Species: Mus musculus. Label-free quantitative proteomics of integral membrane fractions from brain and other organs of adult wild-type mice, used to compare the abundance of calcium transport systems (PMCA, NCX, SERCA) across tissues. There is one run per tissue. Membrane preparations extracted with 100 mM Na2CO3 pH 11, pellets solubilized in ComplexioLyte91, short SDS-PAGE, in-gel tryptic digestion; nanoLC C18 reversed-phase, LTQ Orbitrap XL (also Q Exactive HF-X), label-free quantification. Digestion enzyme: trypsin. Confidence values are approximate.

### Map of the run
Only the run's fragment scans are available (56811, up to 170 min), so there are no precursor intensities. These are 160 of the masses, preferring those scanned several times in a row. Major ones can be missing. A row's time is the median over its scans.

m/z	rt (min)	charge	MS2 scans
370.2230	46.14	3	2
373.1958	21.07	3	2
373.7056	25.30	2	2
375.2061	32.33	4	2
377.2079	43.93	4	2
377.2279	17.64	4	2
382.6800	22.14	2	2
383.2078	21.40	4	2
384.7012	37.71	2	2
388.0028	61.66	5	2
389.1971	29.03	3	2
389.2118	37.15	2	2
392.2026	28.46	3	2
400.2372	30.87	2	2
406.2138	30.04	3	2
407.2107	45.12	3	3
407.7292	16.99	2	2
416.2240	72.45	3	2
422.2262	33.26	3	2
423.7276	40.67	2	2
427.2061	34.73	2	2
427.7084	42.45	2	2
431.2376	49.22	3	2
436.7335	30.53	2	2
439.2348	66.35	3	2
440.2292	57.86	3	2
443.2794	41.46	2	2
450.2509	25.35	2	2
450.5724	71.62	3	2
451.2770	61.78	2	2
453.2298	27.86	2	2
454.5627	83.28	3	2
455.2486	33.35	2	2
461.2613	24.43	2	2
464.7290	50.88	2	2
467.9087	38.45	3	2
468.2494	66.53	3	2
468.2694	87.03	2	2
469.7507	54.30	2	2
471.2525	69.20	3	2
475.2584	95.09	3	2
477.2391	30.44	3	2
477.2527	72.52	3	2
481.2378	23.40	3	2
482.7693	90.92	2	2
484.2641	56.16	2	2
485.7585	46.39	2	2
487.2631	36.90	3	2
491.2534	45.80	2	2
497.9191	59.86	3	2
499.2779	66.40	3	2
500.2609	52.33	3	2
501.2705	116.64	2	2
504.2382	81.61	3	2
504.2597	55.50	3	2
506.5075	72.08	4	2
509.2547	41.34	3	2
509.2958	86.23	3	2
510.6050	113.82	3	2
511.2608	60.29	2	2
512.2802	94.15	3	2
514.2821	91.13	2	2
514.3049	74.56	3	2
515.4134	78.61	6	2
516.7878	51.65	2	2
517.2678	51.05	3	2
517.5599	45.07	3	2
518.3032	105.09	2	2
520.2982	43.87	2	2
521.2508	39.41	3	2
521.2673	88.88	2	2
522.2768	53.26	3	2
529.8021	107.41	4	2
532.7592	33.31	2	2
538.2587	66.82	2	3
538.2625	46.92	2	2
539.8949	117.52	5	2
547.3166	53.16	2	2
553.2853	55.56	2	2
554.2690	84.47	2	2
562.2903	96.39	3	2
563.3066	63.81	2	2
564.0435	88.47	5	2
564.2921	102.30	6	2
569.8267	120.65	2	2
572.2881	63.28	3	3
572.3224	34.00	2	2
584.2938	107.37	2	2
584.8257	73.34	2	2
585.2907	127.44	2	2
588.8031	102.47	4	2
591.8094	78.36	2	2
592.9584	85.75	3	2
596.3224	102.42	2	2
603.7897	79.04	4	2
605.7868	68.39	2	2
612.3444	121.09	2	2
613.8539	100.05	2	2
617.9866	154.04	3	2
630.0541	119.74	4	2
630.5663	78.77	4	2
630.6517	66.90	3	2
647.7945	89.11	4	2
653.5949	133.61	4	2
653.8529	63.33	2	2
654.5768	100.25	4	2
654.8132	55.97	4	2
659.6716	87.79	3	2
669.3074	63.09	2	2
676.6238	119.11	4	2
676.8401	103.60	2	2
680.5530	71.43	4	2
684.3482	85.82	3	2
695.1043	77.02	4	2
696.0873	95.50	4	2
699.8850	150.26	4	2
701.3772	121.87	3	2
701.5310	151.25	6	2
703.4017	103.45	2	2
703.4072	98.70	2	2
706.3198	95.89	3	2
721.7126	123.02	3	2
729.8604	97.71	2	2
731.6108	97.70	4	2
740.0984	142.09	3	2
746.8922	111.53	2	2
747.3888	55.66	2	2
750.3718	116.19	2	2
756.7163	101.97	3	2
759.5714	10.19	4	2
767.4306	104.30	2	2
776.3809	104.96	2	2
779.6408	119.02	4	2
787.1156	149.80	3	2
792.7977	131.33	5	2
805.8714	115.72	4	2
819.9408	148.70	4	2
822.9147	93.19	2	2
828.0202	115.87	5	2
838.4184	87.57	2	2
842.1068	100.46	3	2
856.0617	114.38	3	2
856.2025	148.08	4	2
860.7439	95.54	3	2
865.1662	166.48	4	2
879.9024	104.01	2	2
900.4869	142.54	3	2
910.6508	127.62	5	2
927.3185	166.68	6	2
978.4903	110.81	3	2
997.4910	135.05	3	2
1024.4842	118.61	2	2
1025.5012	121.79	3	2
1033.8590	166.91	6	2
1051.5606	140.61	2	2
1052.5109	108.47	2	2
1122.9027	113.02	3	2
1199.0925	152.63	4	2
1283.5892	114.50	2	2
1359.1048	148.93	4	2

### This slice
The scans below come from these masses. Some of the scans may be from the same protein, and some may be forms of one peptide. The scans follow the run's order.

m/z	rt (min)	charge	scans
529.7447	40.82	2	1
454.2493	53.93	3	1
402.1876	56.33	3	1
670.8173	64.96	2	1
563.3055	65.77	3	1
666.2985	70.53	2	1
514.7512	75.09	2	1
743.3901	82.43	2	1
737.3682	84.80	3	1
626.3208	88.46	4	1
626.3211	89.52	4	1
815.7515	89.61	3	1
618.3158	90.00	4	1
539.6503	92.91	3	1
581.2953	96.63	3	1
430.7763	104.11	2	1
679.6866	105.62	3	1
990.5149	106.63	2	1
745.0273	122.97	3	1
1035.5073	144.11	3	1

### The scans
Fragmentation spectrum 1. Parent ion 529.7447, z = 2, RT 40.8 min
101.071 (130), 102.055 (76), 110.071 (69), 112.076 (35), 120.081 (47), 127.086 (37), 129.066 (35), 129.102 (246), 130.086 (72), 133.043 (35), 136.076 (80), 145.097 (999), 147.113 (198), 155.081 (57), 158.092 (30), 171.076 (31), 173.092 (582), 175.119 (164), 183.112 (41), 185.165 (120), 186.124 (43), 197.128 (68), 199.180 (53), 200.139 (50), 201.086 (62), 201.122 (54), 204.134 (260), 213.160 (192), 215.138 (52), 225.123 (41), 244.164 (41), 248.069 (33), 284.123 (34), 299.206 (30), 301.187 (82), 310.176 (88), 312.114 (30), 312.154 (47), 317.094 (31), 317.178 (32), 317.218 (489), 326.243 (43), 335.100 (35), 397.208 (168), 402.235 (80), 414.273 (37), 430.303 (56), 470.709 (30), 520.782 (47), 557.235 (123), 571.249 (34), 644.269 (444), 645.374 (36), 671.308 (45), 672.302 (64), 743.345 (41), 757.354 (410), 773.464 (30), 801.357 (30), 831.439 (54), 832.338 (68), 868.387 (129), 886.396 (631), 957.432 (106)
Ranked matches:
  TAELSC[Carbamidomethyl]SYK	99%
Protein: V-set and immunoglobulin domain-containing protein 2 (Vsig2, Q9Z109)
Assignments: y1 (147.113), y2 (310.176), y3 (397.208), y4 (557.235), y5 (644.269), y6 (757.354), y7 (886.396), y8 (957.432), b2 (173.092), y1-H2O (129.102), y1-NH3 (130.086), y7-H2O (868.387), y8-NH3++ (470.709), b2-H2O (155.081), b3-H2O (284.123), a2 (145.097), int(LS-H2O) (183.112), int(AE) (201.086), int(LS) (201.122), int(SC[Carbamidomethyl]) (248.069), int(SC[Carbamidomethyl]S) (335.100), Imm-E (102.055), Imm-C(cam) (133.043), Imm-Y (136.076)

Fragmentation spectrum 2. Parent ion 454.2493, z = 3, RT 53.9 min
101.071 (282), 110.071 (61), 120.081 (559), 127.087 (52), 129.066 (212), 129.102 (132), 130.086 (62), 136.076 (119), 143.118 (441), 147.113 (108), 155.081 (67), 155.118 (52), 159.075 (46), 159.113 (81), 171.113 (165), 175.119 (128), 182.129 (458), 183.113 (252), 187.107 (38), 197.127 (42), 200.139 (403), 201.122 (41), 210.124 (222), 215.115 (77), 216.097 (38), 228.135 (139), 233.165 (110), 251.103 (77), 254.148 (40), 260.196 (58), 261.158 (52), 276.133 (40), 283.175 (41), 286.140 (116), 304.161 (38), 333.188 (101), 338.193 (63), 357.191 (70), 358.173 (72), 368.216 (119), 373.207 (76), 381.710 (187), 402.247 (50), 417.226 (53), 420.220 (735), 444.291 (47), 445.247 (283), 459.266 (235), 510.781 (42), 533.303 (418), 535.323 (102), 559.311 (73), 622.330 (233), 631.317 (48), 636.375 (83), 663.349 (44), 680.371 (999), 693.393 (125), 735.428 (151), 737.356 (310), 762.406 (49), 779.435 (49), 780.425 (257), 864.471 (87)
Ranked matches:
  AKPTGNGIYINGR	85%
  anything else	15%
Protein: Nectin-4 (Nectin4, Q8R007)
Assignments: y1 (175.119), y4 (459.266), y5 (622.330), y6++ (368.216), b2 (200.139), b5++ (228.135), y2-NH3 (215.115), b2-H2O (182.129), b2-NH3 (183.113), Imm-Y (136.076)
Further peaks fit a co-eluting peptide: GASGTFQLK, 2+, precursor 454.75. Ions: b2 (129.066), y1 (147.113), b3 (216.097), y2 (260.196), y4 (535.323), y5 (636.375), y6 (693.393), y7 (780.425)

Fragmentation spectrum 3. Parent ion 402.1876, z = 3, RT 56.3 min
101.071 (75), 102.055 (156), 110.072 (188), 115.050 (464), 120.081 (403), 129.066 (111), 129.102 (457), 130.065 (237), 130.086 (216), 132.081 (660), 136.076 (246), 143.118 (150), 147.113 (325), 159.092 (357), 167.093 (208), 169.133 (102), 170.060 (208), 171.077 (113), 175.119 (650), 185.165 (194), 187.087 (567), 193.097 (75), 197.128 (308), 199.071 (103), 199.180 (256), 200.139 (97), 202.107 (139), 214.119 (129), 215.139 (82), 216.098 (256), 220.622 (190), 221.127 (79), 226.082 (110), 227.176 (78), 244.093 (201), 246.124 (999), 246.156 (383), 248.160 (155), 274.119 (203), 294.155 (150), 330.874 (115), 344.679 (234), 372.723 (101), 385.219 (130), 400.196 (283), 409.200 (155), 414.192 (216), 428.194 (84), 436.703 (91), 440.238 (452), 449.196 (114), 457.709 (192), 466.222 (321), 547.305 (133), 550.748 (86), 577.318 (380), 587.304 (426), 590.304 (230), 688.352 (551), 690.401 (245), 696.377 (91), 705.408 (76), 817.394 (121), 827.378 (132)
Ranked matches:
  SWNETFH[Carbamidomethyl]AR	90%
Protein: ATP synthase peripheral stalk subunit d, mitochondrial (Atp5pd, Q9DCX2)
Assignments: y1 (175.119), y2 (246.156), y3 (440.238), y3++ (220.622), y4 (587.304), y4++ (294.155), y5 (688.352), y5++ (344.679), y6 (817.394), y6++ (409.200), y7++ (466.222), b2 (274.119), y6-H2O++ (400.196), y7-NH3++ (457.709), y8-NH3++ (550.748), a2 (246.124), int(NE-CO) (216.098), int(NE-H2O) (226.082), int(NE) (244.093), Imm-E (102.055), Imm-H (110.072), Imm-F (120.081), Imm-W (159.092)

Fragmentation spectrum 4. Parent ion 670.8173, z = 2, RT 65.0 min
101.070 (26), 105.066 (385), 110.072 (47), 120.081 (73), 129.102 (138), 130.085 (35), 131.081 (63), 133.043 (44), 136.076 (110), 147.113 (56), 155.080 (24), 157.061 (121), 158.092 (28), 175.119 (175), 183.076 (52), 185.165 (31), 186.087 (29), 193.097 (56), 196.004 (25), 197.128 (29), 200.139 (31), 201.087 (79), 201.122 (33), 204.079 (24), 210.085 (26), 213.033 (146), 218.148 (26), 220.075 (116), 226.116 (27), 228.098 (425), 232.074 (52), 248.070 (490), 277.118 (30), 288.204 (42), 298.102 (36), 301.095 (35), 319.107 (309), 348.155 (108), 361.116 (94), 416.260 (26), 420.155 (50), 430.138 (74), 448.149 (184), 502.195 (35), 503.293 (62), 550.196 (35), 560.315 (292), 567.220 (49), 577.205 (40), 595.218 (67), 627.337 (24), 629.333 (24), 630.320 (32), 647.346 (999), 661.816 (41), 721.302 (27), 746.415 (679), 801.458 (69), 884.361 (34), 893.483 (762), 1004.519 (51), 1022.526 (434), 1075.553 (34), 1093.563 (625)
Ranked matches:
  SC[Carbamidomethyl]AEFVSGSQLR	99%
Protein: ATP synthase peripheral stalk subunit d, mitochondrial (Atp5pd, Q9DCX2)
Assignments: y1 (175.119), y2 (288.204), y3 (416.260), y4 (503.293), y5 (560.315), y6 (647.346), y7 (746.415), y8 (893.483), y9 (1022.526), y10 (1093.563), b2 (248.070), b3 (319.107), b4 (448.149), b5 (595.218), y1-NH3 (158.092), y6-H2O (629.333), y6-NH3 (630.320), y9-H2O (1004.519), y10-H2O (1075.553), b3-H2O (301.095), b4-H2O (430.138), b5-H2O (577.205), a2 (220.075), a4 (420.155), a5 (567.220), precursor-H2O++ (661.816), int(AE-H2O) (183.076), int(AE) (201.087), int(C[Carbamidomethyl]A-CO) (204.079), int(C[Carbamidomethyl]A) (232.074), int(EF) (277.118), int(AEF) (348.155), int(C[Carbamidomethyl]AE) (361.116), Imm-Q (101.070), Imm-F (120.081), Imm-C(cam) (133.043)

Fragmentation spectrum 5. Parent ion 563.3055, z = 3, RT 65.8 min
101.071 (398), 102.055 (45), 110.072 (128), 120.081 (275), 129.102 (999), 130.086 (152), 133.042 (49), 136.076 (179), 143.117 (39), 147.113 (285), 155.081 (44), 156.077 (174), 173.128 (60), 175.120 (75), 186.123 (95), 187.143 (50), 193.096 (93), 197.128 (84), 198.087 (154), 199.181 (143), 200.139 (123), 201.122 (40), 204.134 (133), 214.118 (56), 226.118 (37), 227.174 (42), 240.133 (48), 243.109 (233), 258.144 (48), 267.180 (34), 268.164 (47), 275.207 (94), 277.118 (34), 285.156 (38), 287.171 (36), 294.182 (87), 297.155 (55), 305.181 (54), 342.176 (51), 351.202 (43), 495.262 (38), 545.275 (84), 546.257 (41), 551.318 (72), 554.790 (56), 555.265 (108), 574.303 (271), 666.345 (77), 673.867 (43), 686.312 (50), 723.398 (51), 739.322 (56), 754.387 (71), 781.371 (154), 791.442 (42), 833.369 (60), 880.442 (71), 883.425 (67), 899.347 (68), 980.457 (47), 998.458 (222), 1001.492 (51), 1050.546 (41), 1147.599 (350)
Ranked matches:
  [Carbamidomethyl]-ANVAKPGLVDDFEKK	70%
  anything else	30%
Protein: ATP synthase peripheral stalk subunit d, mitochondrial (Atp5pd, Q9DCX2), if the peptide is right
Assignments: y1 (147.113), y2 (275.207), y4 (551.318), y5 (666.345), y6 (781.371), y7 (880.442), y9 (1050.546), y10 (1147.599), y10++ (574.303), y12++ (673.867), y13++ (723.398), b2 (243.109), b3 (342.176), y1-H2O (129.102), y1-NH3 (130.086), b8-NH3 (791.442), a1 (101.071), int(PGL) (268.164), int(NVA) (285.156), Imm-E (102.055), Imm-F (120.081)

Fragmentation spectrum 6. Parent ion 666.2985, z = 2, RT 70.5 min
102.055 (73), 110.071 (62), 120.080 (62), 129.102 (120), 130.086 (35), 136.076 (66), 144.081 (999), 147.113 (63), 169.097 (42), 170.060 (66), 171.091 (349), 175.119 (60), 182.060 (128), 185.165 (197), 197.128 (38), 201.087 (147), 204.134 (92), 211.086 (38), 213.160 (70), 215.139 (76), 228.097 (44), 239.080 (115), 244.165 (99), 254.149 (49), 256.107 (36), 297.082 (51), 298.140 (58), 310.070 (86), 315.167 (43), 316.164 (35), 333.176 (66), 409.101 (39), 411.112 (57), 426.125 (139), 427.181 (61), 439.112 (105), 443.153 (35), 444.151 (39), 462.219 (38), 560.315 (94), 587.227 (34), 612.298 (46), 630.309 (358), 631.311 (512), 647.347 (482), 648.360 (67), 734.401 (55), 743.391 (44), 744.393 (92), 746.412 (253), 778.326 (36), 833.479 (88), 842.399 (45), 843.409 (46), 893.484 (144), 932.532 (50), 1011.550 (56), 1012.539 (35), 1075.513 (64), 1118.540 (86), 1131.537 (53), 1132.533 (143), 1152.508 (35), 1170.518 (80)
Compared with scan 4, the neutral mass is about 9.04 Da lighter. Shared peaks include that scan's y1, y5, y6, y7 and y8. Shifted by that mass: that scan's b3 to 310.070, b4 to 439.112.
Ranked matches:
  SC[Trioxidation]AEFVSGSQLR	85%
  anything else	15%
Protein: ATP synthase peripheral stalk subunit d, mitochondrial (Atp5pd, Q9DCX2)
Assignments: y1 (175.119), y5 (560.315), y6 (647.347), y7 (746.412), y8 (893.484), b3 (310.070), b4 (439.112), Imm-E (102.055), Imm-F (120.080)

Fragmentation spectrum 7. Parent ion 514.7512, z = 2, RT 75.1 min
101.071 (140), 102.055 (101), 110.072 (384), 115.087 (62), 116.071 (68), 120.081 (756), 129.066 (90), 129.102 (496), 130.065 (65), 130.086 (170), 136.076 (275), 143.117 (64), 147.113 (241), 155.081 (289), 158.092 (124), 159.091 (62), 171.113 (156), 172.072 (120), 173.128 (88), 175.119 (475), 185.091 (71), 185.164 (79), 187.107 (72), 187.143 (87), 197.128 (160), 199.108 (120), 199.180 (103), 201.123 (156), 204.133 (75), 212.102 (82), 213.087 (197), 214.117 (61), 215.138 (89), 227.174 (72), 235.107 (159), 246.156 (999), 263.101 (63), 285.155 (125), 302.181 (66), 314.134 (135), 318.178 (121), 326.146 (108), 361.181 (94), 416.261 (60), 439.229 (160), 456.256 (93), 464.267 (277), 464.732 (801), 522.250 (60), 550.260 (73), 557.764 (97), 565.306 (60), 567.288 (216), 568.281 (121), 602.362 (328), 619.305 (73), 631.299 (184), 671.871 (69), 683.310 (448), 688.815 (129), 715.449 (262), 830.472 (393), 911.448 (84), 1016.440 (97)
Ranked matches: none found

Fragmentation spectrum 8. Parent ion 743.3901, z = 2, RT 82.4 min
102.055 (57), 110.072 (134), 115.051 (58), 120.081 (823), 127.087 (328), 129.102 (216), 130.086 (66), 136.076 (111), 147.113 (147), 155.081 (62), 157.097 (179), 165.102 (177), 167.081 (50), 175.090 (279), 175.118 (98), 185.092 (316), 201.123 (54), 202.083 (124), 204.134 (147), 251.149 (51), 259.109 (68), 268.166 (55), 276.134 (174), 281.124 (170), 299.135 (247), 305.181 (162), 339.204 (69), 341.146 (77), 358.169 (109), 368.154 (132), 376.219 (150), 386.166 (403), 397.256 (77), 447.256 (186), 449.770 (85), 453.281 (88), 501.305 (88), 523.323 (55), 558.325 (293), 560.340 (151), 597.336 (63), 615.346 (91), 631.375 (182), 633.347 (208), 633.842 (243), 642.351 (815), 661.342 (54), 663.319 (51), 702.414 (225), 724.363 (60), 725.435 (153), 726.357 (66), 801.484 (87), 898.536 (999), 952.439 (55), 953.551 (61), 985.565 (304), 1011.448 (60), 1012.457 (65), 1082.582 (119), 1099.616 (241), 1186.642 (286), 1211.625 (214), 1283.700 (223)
Ranked matches:
  AMPSNSPVAALAATGK	99%
Protein: Vesicle-associated membrane protein-associated protein B (Vapb, Q9QY76)
Assignments: y1 (147.113), y2 (204.134), y3 (305.181), y4 (376.219), y5 (447.256), y6 (560.340), y7 (631.375), y8 (702.414), y9 (801.484), y10 (898.536), y10++ (449.770), y11 (985.565), y12 (1099.616), y13 (1186.642), y14 (1283.700), y14++ (642.351), y1-H2O (129.102), y1-NH3 (130.086), y12-NH3 (1082.582), y14-H2O++ (633.347), y14-NH3++ (633.842), a2 (175.090), int(PS-CO) (157.097), int(PS-H2O) (167.081), int(PS) (185.092), int(SN) (202.083), int(PVA) (268.166), int(PSN-H2O) (281.124), int(PSN) (299.135), int(PVAA) (339.204), int(PSNS) (386.166), int(PVAALA) (523.323)

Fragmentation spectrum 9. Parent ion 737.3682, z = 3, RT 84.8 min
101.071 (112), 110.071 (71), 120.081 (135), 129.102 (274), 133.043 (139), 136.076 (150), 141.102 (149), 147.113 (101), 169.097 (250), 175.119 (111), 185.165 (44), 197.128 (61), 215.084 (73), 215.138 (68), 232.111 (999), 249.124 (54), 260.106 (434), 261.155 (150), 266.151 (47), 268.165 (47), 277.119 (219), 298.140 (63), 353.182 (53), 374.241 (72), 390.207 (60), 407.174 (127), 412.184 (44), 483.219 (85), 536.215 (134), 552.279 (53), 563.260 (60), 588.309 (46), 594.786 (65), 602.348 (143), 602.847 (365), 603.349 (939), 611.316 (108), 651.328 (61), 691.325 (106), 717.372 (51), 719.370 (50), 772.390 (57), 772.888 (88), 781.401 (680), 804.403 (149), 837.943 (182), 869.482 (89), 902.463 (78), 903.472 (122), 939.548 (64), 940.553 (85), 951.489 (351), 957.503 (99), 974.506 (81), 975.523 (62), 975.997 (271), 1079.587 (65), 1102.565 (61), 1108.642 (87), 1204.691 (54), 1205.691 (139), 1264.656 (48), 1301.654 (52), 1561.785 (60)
Ranked matches:
  C[Carbamidomethyl]VFELPAENAKPHDVEINK	99%
Protein: Vesicle-associated membrane protein-associated protein B (Vapb, Q9QY76)
Assignments: y1 (147.113), y2 (261.155), y3 (374.241), y5 (602.348), y6 (717.372), y8 (951.489), y9 (1079.587), y11 (1264.656), y14 (1561.785), y14++ (781.401), y15++ (837.943), y16++ (902.463), y17++ (975.997), b2 (260.106), b3 (407.174), b4 (536.215), y1-H2O (129.102), y14-H2O++ (772.390), y14-NH3++ (772.888), a1 (133.043), a2 (232.111), int(PA-CO) (141.102), int(PA) (169.097), int(FE-CO) (249.124), int(FE) (277.119), int(PAE) (298.140), int(PAEN) (412.184), int(PAENA) (483.219), int(PAENAK) (611.316), Imm-H (110.071), Imm-F (120.081)

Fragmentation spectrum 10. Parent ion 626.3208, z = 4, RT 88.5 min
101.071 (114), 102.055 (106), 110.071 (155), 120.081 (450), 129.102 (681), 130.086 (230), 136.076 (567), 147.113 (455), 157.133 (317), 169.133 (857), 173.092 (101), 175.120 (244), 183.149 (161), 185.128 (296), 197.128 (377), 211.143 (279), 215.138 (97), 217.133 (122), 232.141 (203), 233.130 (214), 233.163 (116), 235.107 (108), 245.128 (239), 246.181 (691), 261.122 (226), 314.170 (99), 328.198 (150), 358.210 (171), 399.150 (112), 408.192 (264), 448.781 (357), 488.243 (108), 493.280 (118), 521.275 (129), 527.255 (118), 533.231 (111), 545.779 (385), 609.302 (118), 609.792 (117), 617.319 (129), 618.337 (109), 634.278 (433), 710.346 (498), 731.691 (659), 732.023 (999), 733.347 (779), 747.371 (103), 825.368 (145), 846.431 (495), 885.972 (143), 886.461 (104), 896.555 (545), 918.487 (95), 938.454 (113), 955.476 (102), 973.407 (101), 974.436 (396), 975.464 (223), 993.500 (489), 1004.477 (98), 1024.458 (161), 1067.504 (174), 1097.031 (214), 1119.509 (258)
Ranked matches:
  IPVPE[Carbamidomethyl]DKYTALVDQEEKEDVK	15%
  IPVPEDK[Carbamidomethyl]YTALVDQEEKEDVK	10%
  IPVPED[Carbamidomethyl]KYTALVDQEEKEDVK	10%
  anything else	65%
Protein: ATP synthase peripheral stalk subunit d, mitochondrial (Atp5pd, Q9DCX2), if the peptide is right
Assignments (first sequence): y1 (147.113), y2 (246.181), y5 (618.337), y8 (1004.477), y9 (1119.509), y10++ (609.792), y16++ (955.476), y18++ (1097.031), y18+++ (731.691), b2 (211.143), y1-H2O (129.102), y1-NH3 (130.086), a2 (183.149), int(PE[Carbamidomethyl]D) (399.150), Imm-Q (101.071), Imm-E (102.055), Imm-Y (136.076), y18+++ iso1 (732.023)

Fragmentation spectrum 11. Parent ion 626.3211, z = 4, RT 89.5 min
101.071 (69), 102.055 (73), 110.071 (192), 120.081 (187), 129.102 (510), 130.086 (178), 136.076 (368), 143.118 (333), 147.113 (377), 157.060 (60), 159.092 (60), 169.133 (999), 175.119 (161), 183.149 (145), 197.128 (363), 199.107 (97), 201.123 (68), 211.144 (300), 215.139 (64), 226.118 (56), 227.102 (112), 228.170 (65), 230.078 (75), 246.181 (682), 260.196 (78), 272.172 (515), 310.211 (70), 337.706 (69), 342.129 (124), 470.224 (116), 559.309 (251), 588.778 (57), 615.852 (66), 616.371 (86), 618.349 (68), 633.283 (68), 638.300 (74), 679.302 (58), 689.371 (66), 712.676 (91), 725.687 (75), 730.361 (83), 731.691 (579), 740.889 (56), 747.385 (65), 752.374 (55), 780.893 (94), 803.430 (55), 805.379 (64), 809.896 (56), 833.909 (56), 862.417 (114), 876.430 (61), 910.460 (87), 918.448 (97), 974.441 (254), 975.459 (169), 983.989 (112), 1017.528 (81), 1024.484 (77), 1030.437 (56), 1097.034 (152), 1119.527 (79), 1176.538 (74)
Ranked matches:
  IPVPEDKYTALVD[Carbamidomethyl]QEEKEDVK	65%
  anything else	35%
Protein: ATP synthase peripheral stalk subunit d, mitochondrial (Atp5pd, Q9DCX2), if the peptide is right
Assignments: y1 (147.113), y2 (246.181), y5 (618.349), y6 (747.385), y7 (876.430), y9 (1176.538), y9++ (588.778), y10++ (638.300), y12++ (730.361), y13++ (780.893), y14++ (862.417), y16++ (983.989), y18++ (1097.034), y18+++ (731.691), b2 (211.144), b3 (310.211), y1-H2O (129.102), y1-NH3 (130.086), y2-H2O (228.170), y16-NH3++ (975.459), b13-H2O++ (740.889), a2 (183.149), int(PED) (342.129), int(PEDK) (470.224), int(PEDKY) (633.283), Imm-Q (101.071), Imm-E (102.055), Imm-Y (136.076)

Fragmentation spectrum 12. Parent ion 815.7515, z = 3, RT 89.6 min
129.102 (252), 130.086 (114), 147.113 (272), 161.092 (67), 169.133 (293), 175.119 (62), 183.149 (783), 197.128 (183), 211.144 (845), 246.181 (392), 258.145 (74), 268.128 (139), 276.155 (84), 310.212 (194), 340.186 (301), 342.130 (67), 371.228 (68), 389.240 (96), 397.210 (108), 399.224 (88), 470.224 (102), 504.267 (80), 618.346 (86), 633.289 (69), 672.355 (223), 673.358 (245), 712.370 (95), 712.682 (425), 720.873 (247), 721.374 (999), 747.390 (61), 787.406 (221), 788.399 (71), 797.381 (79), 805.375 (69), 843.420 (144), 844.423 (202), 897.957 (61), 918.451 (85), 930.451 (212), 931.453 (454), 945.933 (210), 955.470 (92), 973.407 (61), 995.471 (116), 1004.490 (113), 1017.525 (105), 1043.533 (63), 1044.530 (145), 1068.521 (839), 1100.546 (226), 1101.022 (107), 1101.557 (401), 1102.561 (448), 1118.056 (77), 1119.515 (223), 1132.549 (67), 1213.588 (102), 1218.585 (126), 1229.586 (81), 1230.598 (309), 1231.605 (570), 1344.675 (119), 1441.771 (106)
Ranked matches:
  IPVPEDKYTALVDQEEKEDVK	99%
Protein: ATP synthase peripheral stalk subunit d, mitochondrial (Atp5pd, Q9DCX2)
Assignments: y1 (147.113), y2 (246.181), y5 (618.346), y6 (747.390), y8 (1004.490), y9 (1119.515), y10 (1218.585), y15++ (897.957), y16++ (955.470), y18++ (1068.521), y18+++ (712.682), y19++ (1118.056), b2 (211.144), b3 (310.212), b9 (1043.533), b13 (1441.771), b13++ (721.374), b19++ (1100.546), y1-H2O (129.102), y1-NH3 (130.086), b13-H2O++ (712.370), a2 (183.149), int(PV-CO) (169.133), int(PV) (197.128), int(EK) (258.145), int(PED) (342.130), int(PEDK) (470.224), int(PEDKY) (633.289)
Further peaks fit a co-eluting peptide: TSPIEGLSGNPADLEK, 2+, precursor 814.41. Ions: y2 (276.155), y3 (389.240), b4 (399.224), y4 (504.267), y6 (672.355), y8 (843.420), y9 (930.451)

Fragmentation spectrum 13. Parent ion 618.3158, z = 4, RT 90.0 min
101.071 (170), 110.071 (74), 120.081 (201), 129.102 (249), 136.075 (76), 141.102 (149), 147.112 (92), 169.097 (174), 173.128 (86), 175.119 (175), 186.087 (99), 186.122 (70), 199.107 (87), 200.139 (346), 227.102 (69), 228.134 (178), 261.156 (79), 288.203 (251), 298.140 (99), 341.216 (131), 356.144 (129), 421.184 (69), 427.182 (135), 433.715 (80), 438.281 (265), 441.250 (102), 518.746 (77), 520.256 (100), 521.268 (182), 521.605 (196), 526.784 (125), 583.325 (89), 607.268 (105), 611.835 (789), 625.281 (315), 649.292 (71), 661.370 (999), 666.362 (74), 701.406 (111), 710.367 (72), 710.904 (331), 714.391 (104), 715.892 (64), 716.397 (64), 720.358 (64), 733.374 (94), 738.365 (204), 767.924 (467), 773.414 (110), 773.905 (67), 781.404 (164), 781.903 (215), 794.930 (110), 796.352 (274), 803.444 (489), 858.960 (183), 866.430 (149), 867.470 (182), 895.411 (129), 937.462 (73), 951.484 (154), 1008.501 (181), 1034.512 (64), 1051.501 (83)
Ranked matches:
  LRC[Trioxidation]VFELPAENAKPHDVEINK	35%
  anything else	65%
Protein: Vesicle-associated membrane protein-associated protein B (Vapb, Q9QY76), if the peptide is right
Assignments: y1 (147.112), y2 (261.156), y8 (951.484), y14++ (781.404), y14+++ (521.268), b3 (421.184), b4 (520.256), b6 (796.352), y1-H2O (129.102), Imm-H (110.071), Imm-F (120.081), y14+++ iso1 (521.605), y14++ iso1 (781.903)

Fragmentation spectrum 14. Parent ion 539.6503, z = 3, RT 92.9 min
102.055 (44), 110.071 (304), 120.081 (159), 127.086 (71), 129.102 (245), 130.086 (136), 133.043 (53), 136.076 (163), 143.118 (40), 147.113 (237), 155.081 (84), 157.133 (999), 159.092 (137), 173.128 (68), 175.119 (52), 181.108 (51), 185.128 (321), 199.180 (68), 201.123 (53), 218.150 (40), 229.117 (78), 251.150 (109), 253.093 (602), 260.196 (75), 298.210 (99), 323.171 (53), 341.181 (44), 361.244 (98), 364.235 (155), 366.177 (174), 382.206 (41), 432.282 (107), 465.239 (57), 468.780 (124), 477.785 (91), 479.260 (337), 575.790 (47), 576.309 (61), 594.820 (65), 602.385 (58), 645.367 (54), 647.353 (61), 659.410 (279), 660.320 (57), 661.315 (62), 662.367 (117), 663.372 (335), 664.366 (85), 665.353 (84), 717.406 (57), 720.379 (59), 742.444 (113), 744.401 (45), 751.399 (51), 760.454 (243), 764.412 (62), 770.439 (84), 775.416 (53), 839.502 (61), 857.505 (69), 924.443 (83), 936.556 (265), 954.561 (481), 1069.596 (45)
Ranked matches:
  AILLHDPPTGGLATLK	99%
Protein: V-set and immunoglobulin domain-containing protein 2 (Vsig2, Q9Z109)
Assignments: y1 (147.113), y2 (260.196), y3 (361.244), y4 (432.282), y6 (602.385), y7 (659.410), y8 (760.454), y9 (857.505), y10 (954.561), y10++ (477.785), y11 (1069.596), b2 (185.128), b3 (298.210), b6 (663.372), y1-H2O (129.102), y1-NH3 (130.086), y8-H2O (742.444), y9-H2O (839.502), y10-H2O (936.556), y10-H2O++ (468.780), y12-H2O++ (594.820), b6-H2O (645.367), a2 (157.133), int(LH) (251.150), int(HD) (253.093), int(LLH) (364.235), int(LHD) (366.177), int(LLHD) (479.260), Imm-H (110.071)

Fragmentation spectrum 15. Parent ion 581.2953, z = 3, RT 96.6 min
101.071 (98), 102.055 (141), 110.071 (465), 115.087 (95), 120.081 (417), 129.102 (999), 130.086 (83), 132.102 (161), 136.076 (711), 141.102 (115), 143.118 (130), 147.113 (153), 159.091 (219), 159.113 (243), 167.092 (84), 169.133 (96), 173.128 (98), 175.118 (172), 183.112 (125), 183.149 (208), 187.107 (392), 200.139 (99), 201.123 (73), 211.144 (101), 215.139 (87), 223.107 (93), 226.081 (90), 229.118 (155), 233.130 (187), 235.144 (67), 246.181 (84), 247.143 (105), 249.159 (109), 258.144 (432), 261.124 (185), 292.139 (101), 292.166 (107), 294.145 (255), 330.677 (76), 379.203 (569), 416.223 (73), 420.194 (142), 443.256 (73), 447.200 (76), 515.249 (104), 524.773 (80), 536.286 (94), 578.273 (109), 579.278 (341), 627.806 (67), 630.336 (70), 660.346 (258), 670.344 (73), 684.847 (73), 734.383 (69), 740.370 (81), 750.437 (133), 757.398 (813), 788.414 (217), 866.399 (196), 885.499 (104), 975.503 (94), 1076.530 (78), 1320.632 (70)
Ranked matches:
  KYPYWPH[Carbamidomethyl]QPIENL	35%
  anything else	65%
Protein: ATP synthase peripheral stalk subunit d, mitochondrial (Atp5pd, Q9DCX2), if the peptide is right
Assignments: y1 (132.102), b2 (292.166), b7++ (515.249), b8++ (579.278), b9++ (627.806), y2-NH3 (229.118), int(PYW) (447.200), int(PH[Carbamidomethyl]QPI) (630.336), int(PYWPH[Carbamidomethyl]Q) (866.399), Imm-Q (101.071), Imm-E (102.055), Imm-H (110.071), Imm-Y (136.076), Imm-W (159.091)

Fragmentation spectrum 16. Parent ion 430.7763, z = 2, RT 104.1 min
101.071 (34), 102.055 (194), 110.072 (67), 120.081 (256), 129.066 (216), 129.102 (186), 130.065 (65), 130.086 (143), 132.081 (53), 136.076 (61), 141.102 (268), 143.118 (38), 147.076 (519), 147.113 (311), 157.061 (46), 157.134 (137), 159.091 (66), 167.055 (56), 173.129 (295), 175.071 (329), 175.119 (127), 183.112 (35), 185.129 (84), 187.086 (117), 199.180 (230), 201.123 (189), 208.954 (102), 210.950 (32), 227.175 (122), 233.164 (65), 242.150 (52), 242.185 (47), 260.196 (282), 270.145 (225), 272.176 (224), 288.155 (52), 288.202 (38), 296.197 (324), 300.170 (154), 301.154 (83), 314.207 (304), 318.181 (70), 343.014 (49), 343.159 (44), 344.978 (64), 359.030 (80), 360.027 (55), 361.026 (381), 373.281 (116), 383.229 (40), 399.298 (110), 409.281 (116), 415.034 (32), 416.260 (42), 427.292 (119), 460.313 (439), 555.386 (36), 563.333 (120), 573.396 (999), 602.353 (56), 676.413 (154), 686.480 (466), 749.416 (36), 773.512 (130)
Ranked matches:
  SSILSLIK	50%
  SSLISLLK	50%
Protein: Oncostatin-M-specific receptor subunit beta (Osmr, O70458) (or a close relative)
Assignments (first sequence): y1 (147.113), y2 (260.196), y3 (373.281), y4 (460.313), y5 (573.396), y6 (686.480), y7 (773.512), b2 (175.071), b3 (288.155), y1-H2O (129.102), y1-NH3 (130.086), y2-H2O (242.185), y5-H2O (555.386), b2-H2O (157.061), b3-H2O (270.145), b4-H2O (383.229), a2 (147.076), int(SI-CO) (173.129), int(SI-H2O) (183.112), int(IL-CO) (199.180), int(SI) (201.123), int(IL) (227.175), int(SIL-H2O) (296.197), int(SIL) (314.207), int(ILSL) (427.292)

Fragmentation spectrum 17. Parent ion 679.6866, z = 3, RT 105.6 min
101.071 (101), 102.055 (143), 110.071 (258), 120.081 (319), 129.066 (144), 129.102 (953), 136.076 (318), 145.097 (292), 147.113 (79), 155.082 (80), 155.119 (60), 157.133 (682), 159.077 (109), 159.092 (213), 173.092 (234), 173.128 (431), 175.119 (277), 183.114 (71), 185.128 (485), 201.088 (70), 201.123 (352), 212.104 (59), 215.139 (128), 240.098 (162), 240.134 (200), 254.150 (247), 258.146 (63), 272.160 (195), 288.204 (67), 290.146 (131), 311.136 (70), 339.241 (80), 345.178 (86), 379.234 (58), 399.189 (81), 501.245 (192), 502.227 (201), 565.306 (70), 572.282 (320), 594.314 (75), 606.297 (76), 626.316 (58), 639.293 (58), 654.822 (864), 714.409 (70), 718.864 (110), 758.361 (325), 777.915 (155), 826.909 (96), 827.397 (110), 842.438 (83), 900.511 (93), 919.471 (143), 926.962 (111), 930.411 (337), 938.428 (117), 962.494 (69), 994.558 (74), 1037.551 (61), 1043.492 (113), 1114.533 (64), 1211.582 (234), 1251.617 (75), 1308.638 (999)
Ranked matches:
  LASLSEKPPAID[Carbamidomethyl]WAYYR	90%
Protein: ATP synthase peripheral stalk subunit d, mitochondrial (Atp5pd, Q9DCX2)
Assignments: y1 (175.119), y3 (501.245), y4 (572.282), y5 (758.361), y6 (930.411), y7 (1043.492), y8 (1114.533), y9 (1211.582), y9++ (606.297), y10 (1308.638), y10++ (654.822), y11++ (718.864), y13++ (826.909), y15++ (926.962), b2 (185.128), b3 (272.160), b10 (994.558), b3-H2O (254.150), a2 (157.133), int(AS) (159.077), int(SL-CO) (173.128), int(SL-H2O) (183.114), int(SL) (201.123), int(EK-H2O) (240.134), int(EK) (258.146), int(SEK) (345.178), int(PPAI) (379.234), Imm-E (102.055), Imm-Y (136.076), Imm-W (159.092)

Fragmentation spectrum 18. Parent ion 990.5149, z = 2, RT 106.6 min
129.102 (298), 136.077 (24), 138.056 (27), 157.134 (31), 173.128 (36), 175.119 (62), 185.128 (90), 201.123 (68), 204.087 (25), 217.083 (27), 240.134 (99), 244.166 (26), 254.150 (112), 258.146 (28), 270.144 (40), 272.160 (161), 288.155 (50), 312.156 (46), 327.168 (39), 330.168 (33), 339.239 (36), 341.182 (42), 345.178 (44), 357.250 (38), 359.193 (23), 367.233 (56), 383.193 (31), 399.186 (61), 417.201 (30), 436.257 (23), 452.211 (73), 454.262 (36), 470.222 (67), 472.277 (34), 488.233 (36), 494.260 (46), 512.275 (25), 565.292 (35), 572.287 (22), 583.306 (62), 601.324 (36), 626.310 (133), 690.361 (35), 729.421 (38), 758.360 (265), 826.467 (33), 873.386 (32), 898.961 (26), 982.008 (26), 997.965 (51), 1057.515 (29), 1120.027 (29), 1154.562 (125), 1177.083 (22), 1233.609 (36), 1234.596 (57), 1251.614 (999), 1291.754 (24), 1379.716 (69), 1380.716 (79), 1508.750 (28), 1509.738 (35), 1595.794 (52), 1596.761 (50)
Compared with scan 17, the neutral mass is about 57.02 Da lighter. The peaks in common include that scan's b2, b3, y1, y4 and y5. Moved by the same mass, divided by the ion's charge: that scan's y6 to 873.386, y8 to 1057.515, y9 to 1154.562, y10 to 1251.614, y10++ to 626.310.
Ranked matches:
  LASLSEKPPAIDWAYYR	99%
Protein: ATP synthase peripheral stalk subunit d, mitochondrial (Atp5pd, Q9DCX2)
Assignments: y1 (175.119), y4 (572.287), y5 (758.360), y6 (873.386), y8 (1057.515), y9 (1154.562), y10 (1251.614), y10++ (626.310), y11 (1379.716), y11++ (690.361), y12 (1508.750), y13 (1595.794), b2 (185.128), b3 (272.160), b5 (472.277), b6 (601.324), b7 (729.421), b8 (826.467), y10-H2O (1233.609), y10-NH3 (1234.596), b3-H2O (254.150), b4-H2O (367.233), b5-H2O (454.262), b6-H2O (583.306), a2 (157.134), a3 (244.166), precursor-NH3++ (982.008), int(SL-CO) (173.128), int(SL) (201.123), int(SE) (217.083), int(EK-H2O) (240.134), int(EK) (258.146), int(SLS-H2O) (270.144), int(SLS) (288.155), int(LSE-H2O) (312.156), int(SEK-H2O) (327.168), int(LSE) (330.168), int(SEK) (345.178), int(ASLS) (359.193), int(SLSE) (417.201), int(PPAID) (494.260), Imm-Y (136.077), y11 iso1 (1380.716)

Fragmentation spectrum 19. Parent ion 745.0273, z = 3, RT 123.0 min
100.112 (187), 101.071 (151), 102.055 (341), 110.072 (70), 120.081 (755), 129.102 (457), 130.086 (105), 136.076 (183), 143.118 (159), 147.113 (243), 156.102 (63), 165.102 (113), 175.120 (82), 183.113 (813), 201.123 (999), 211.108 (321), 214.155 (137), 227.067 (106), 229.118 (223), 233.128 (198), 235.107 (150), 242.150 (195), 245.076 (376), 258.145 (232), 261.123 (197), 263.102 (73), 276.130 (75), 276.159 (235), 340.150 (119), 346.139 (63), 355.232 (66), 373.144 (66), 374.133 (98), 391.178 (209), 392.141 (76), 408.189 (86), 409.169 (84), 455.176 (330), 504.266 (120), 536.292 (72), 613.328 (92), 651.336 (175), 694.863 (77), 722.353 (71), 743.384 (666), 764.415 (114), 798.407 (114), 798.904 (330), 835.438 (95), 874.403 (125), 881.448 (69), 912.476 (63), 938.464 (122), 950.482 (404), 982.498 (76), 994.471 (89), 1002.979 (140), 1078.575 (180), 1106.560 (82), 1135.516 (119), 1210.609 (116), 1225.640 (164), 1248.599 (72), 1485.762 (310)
Ranked matches:
  EVEDFQPYFKGEIFLDEK	99%
Protein: Peroxiredoxin-like 2A (Prxl2a, Q9CYH2)
Assignments: y1 (147.113), y2 (276.159), y3 (391.178), y4 (504.266), y5 (651.336), y6 (764.415), y8 (950.482), y9 (1078.575), y10 (1225.640), y10++ (613.328), y11++ (694.863), y12 (1485.762), y12++ (743.384), y15++ (938.464), y16++ (1002.979), b2 (229.118), y1-H2O (129.102), y1-NH3 (130.086), y2-H2O (258.145), y13-H2O++ (798.407), y13-NH3++ (798.904), y16-NH3++ (994.471), b2-H2O (211.108), b3-H2O (340.150), b4-H2O (455.176), a1 (102.055), a2 (201.123), int(ED-H2O) (227.067), int(PY-CO) (233.128), int(DF-CO) (235.107), int(ED) (245.076), int(PY) (261.123), int(DF) (263.102), int(PYF) (408.189), int(PYFKGE) (722.353), Imm-Q (101.071), Imm-F (120.081), Imm-Y (136.076)

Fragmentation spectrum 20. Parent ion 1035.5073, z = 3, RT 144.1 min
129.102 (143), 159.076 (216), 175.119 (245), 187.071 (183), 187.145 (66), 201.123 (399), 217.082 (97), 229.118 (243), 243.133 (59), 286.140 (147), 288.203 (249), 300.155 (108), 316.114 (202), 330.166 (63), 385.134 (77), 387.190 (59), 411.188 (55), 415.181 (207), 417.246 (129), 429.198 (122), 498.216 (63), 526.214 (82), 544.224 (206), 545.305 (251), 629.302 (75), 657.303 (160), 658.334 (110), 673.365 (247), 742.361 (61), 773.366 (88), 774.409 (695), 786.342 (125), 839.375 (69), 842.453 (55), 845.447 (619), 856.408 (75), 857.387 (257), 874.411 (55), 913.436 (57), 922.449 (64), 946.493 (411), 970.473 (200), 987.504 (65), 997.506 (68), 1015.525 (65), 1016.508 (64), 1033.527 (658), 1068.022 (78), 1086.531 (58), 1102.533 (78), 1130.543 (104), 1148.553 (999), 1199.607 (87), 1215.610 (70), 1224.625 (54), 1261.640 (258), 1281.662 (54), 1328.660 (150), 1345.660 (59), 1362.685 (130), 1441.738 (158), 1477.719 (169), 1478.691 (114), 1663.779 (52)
Ranked matches: no confident match

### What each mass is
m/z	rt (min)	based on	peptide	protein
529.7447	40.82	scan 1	TAELSC[Carbamidomethyl]SYK	Vsig2
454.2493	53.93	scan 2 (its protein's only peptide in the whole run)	AKPTGNGIYINGR	Nectin4 (rests on one peptide)
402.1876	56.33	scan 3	SWNETFH[Carbamidomethyl]AR	Atp5pd
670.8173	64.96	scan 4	SC[Carbamidomethyl]AEFVSGSQLR	Atp5pd
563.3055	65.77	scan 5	[Carbamidomethyl]-ANVAKPGLVDDFEKK (uncertain)	Atp5pd, if the peptide is right
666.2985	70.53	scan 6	SC[Trioxidation]AEFVSGSQLR	Atp5pd
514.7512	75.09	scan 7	unknown	-
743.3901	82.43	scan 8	AMPSNSPVAALAATGK	Vapb
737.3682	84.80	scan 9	C[Carbamidomethyl]VFELPAENAKPHDVEINK	Vapb
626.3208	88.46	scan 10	IPVPE[Carbamidomethyl]DKYTALVDQEEKEDVK (only a guess)	Atp5pd, if the peptide is right
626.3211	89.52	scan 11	IPVPEDKYTALVD[Carbamidomethyl]QEEKEDVK (uncertain)	Atp5pd, if the peptide is right
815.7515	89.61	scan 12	IPVPEDKYTALVDQEEKEDVK	Atp5pd
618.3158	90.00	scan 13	LRC[Trioxidation]VFELPAENAKPHDVEINK (only a guess)	Vapb, if the peptide is right
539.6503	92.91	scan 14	AILLHDPPTGGLATLK	Vsig2
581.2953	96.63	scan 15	KYPYWPH[Carbamidomethyl]QPIENL (only a guess)	Atp5pd, if the peptide is right
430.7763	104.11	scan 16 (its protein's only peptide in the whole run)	SSILSLIK (I or L uncertain)	Osmr (or a close relative) (rests on one peptide)
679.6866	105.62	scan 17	LASLSEKPPAID[Carbamidomethyl]WAYYR	Atp5pd
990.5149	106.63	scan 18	LASLSEKPPAIDWAYYR	Atp5pd
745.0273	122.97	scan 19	EVEDFQPYFKGEIFLDEK	Prxl2a
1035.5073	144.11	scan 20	unknown	-

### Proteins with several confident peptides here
- Scans 1 and 14: 2 peptides of V-set and immunoglobulin domain-containing protein 2 (Vsig2, Q9Z109). These scans cover residues 41-49 and 93-108 of its 328 residues.
- Scans 3, 4, 6, 12, 17 and 18: 4 peptides of ATP synthase peripheral stalk subunit d, mitochondrial (Atp5pd, Q9DCX2). These scans cover residues 33-58 and 79-111 of its 161 residues. Scans 5, 10, 11 and 15 may belong here too.
- Scans 8 and 9: 2 peptides of Vesicle-associated membrane protein-associated protein B (Vapb, Q9QY76). These scans cover residues 121-139 and 201-216 of its 243 residues. Scan 13 may belong here too.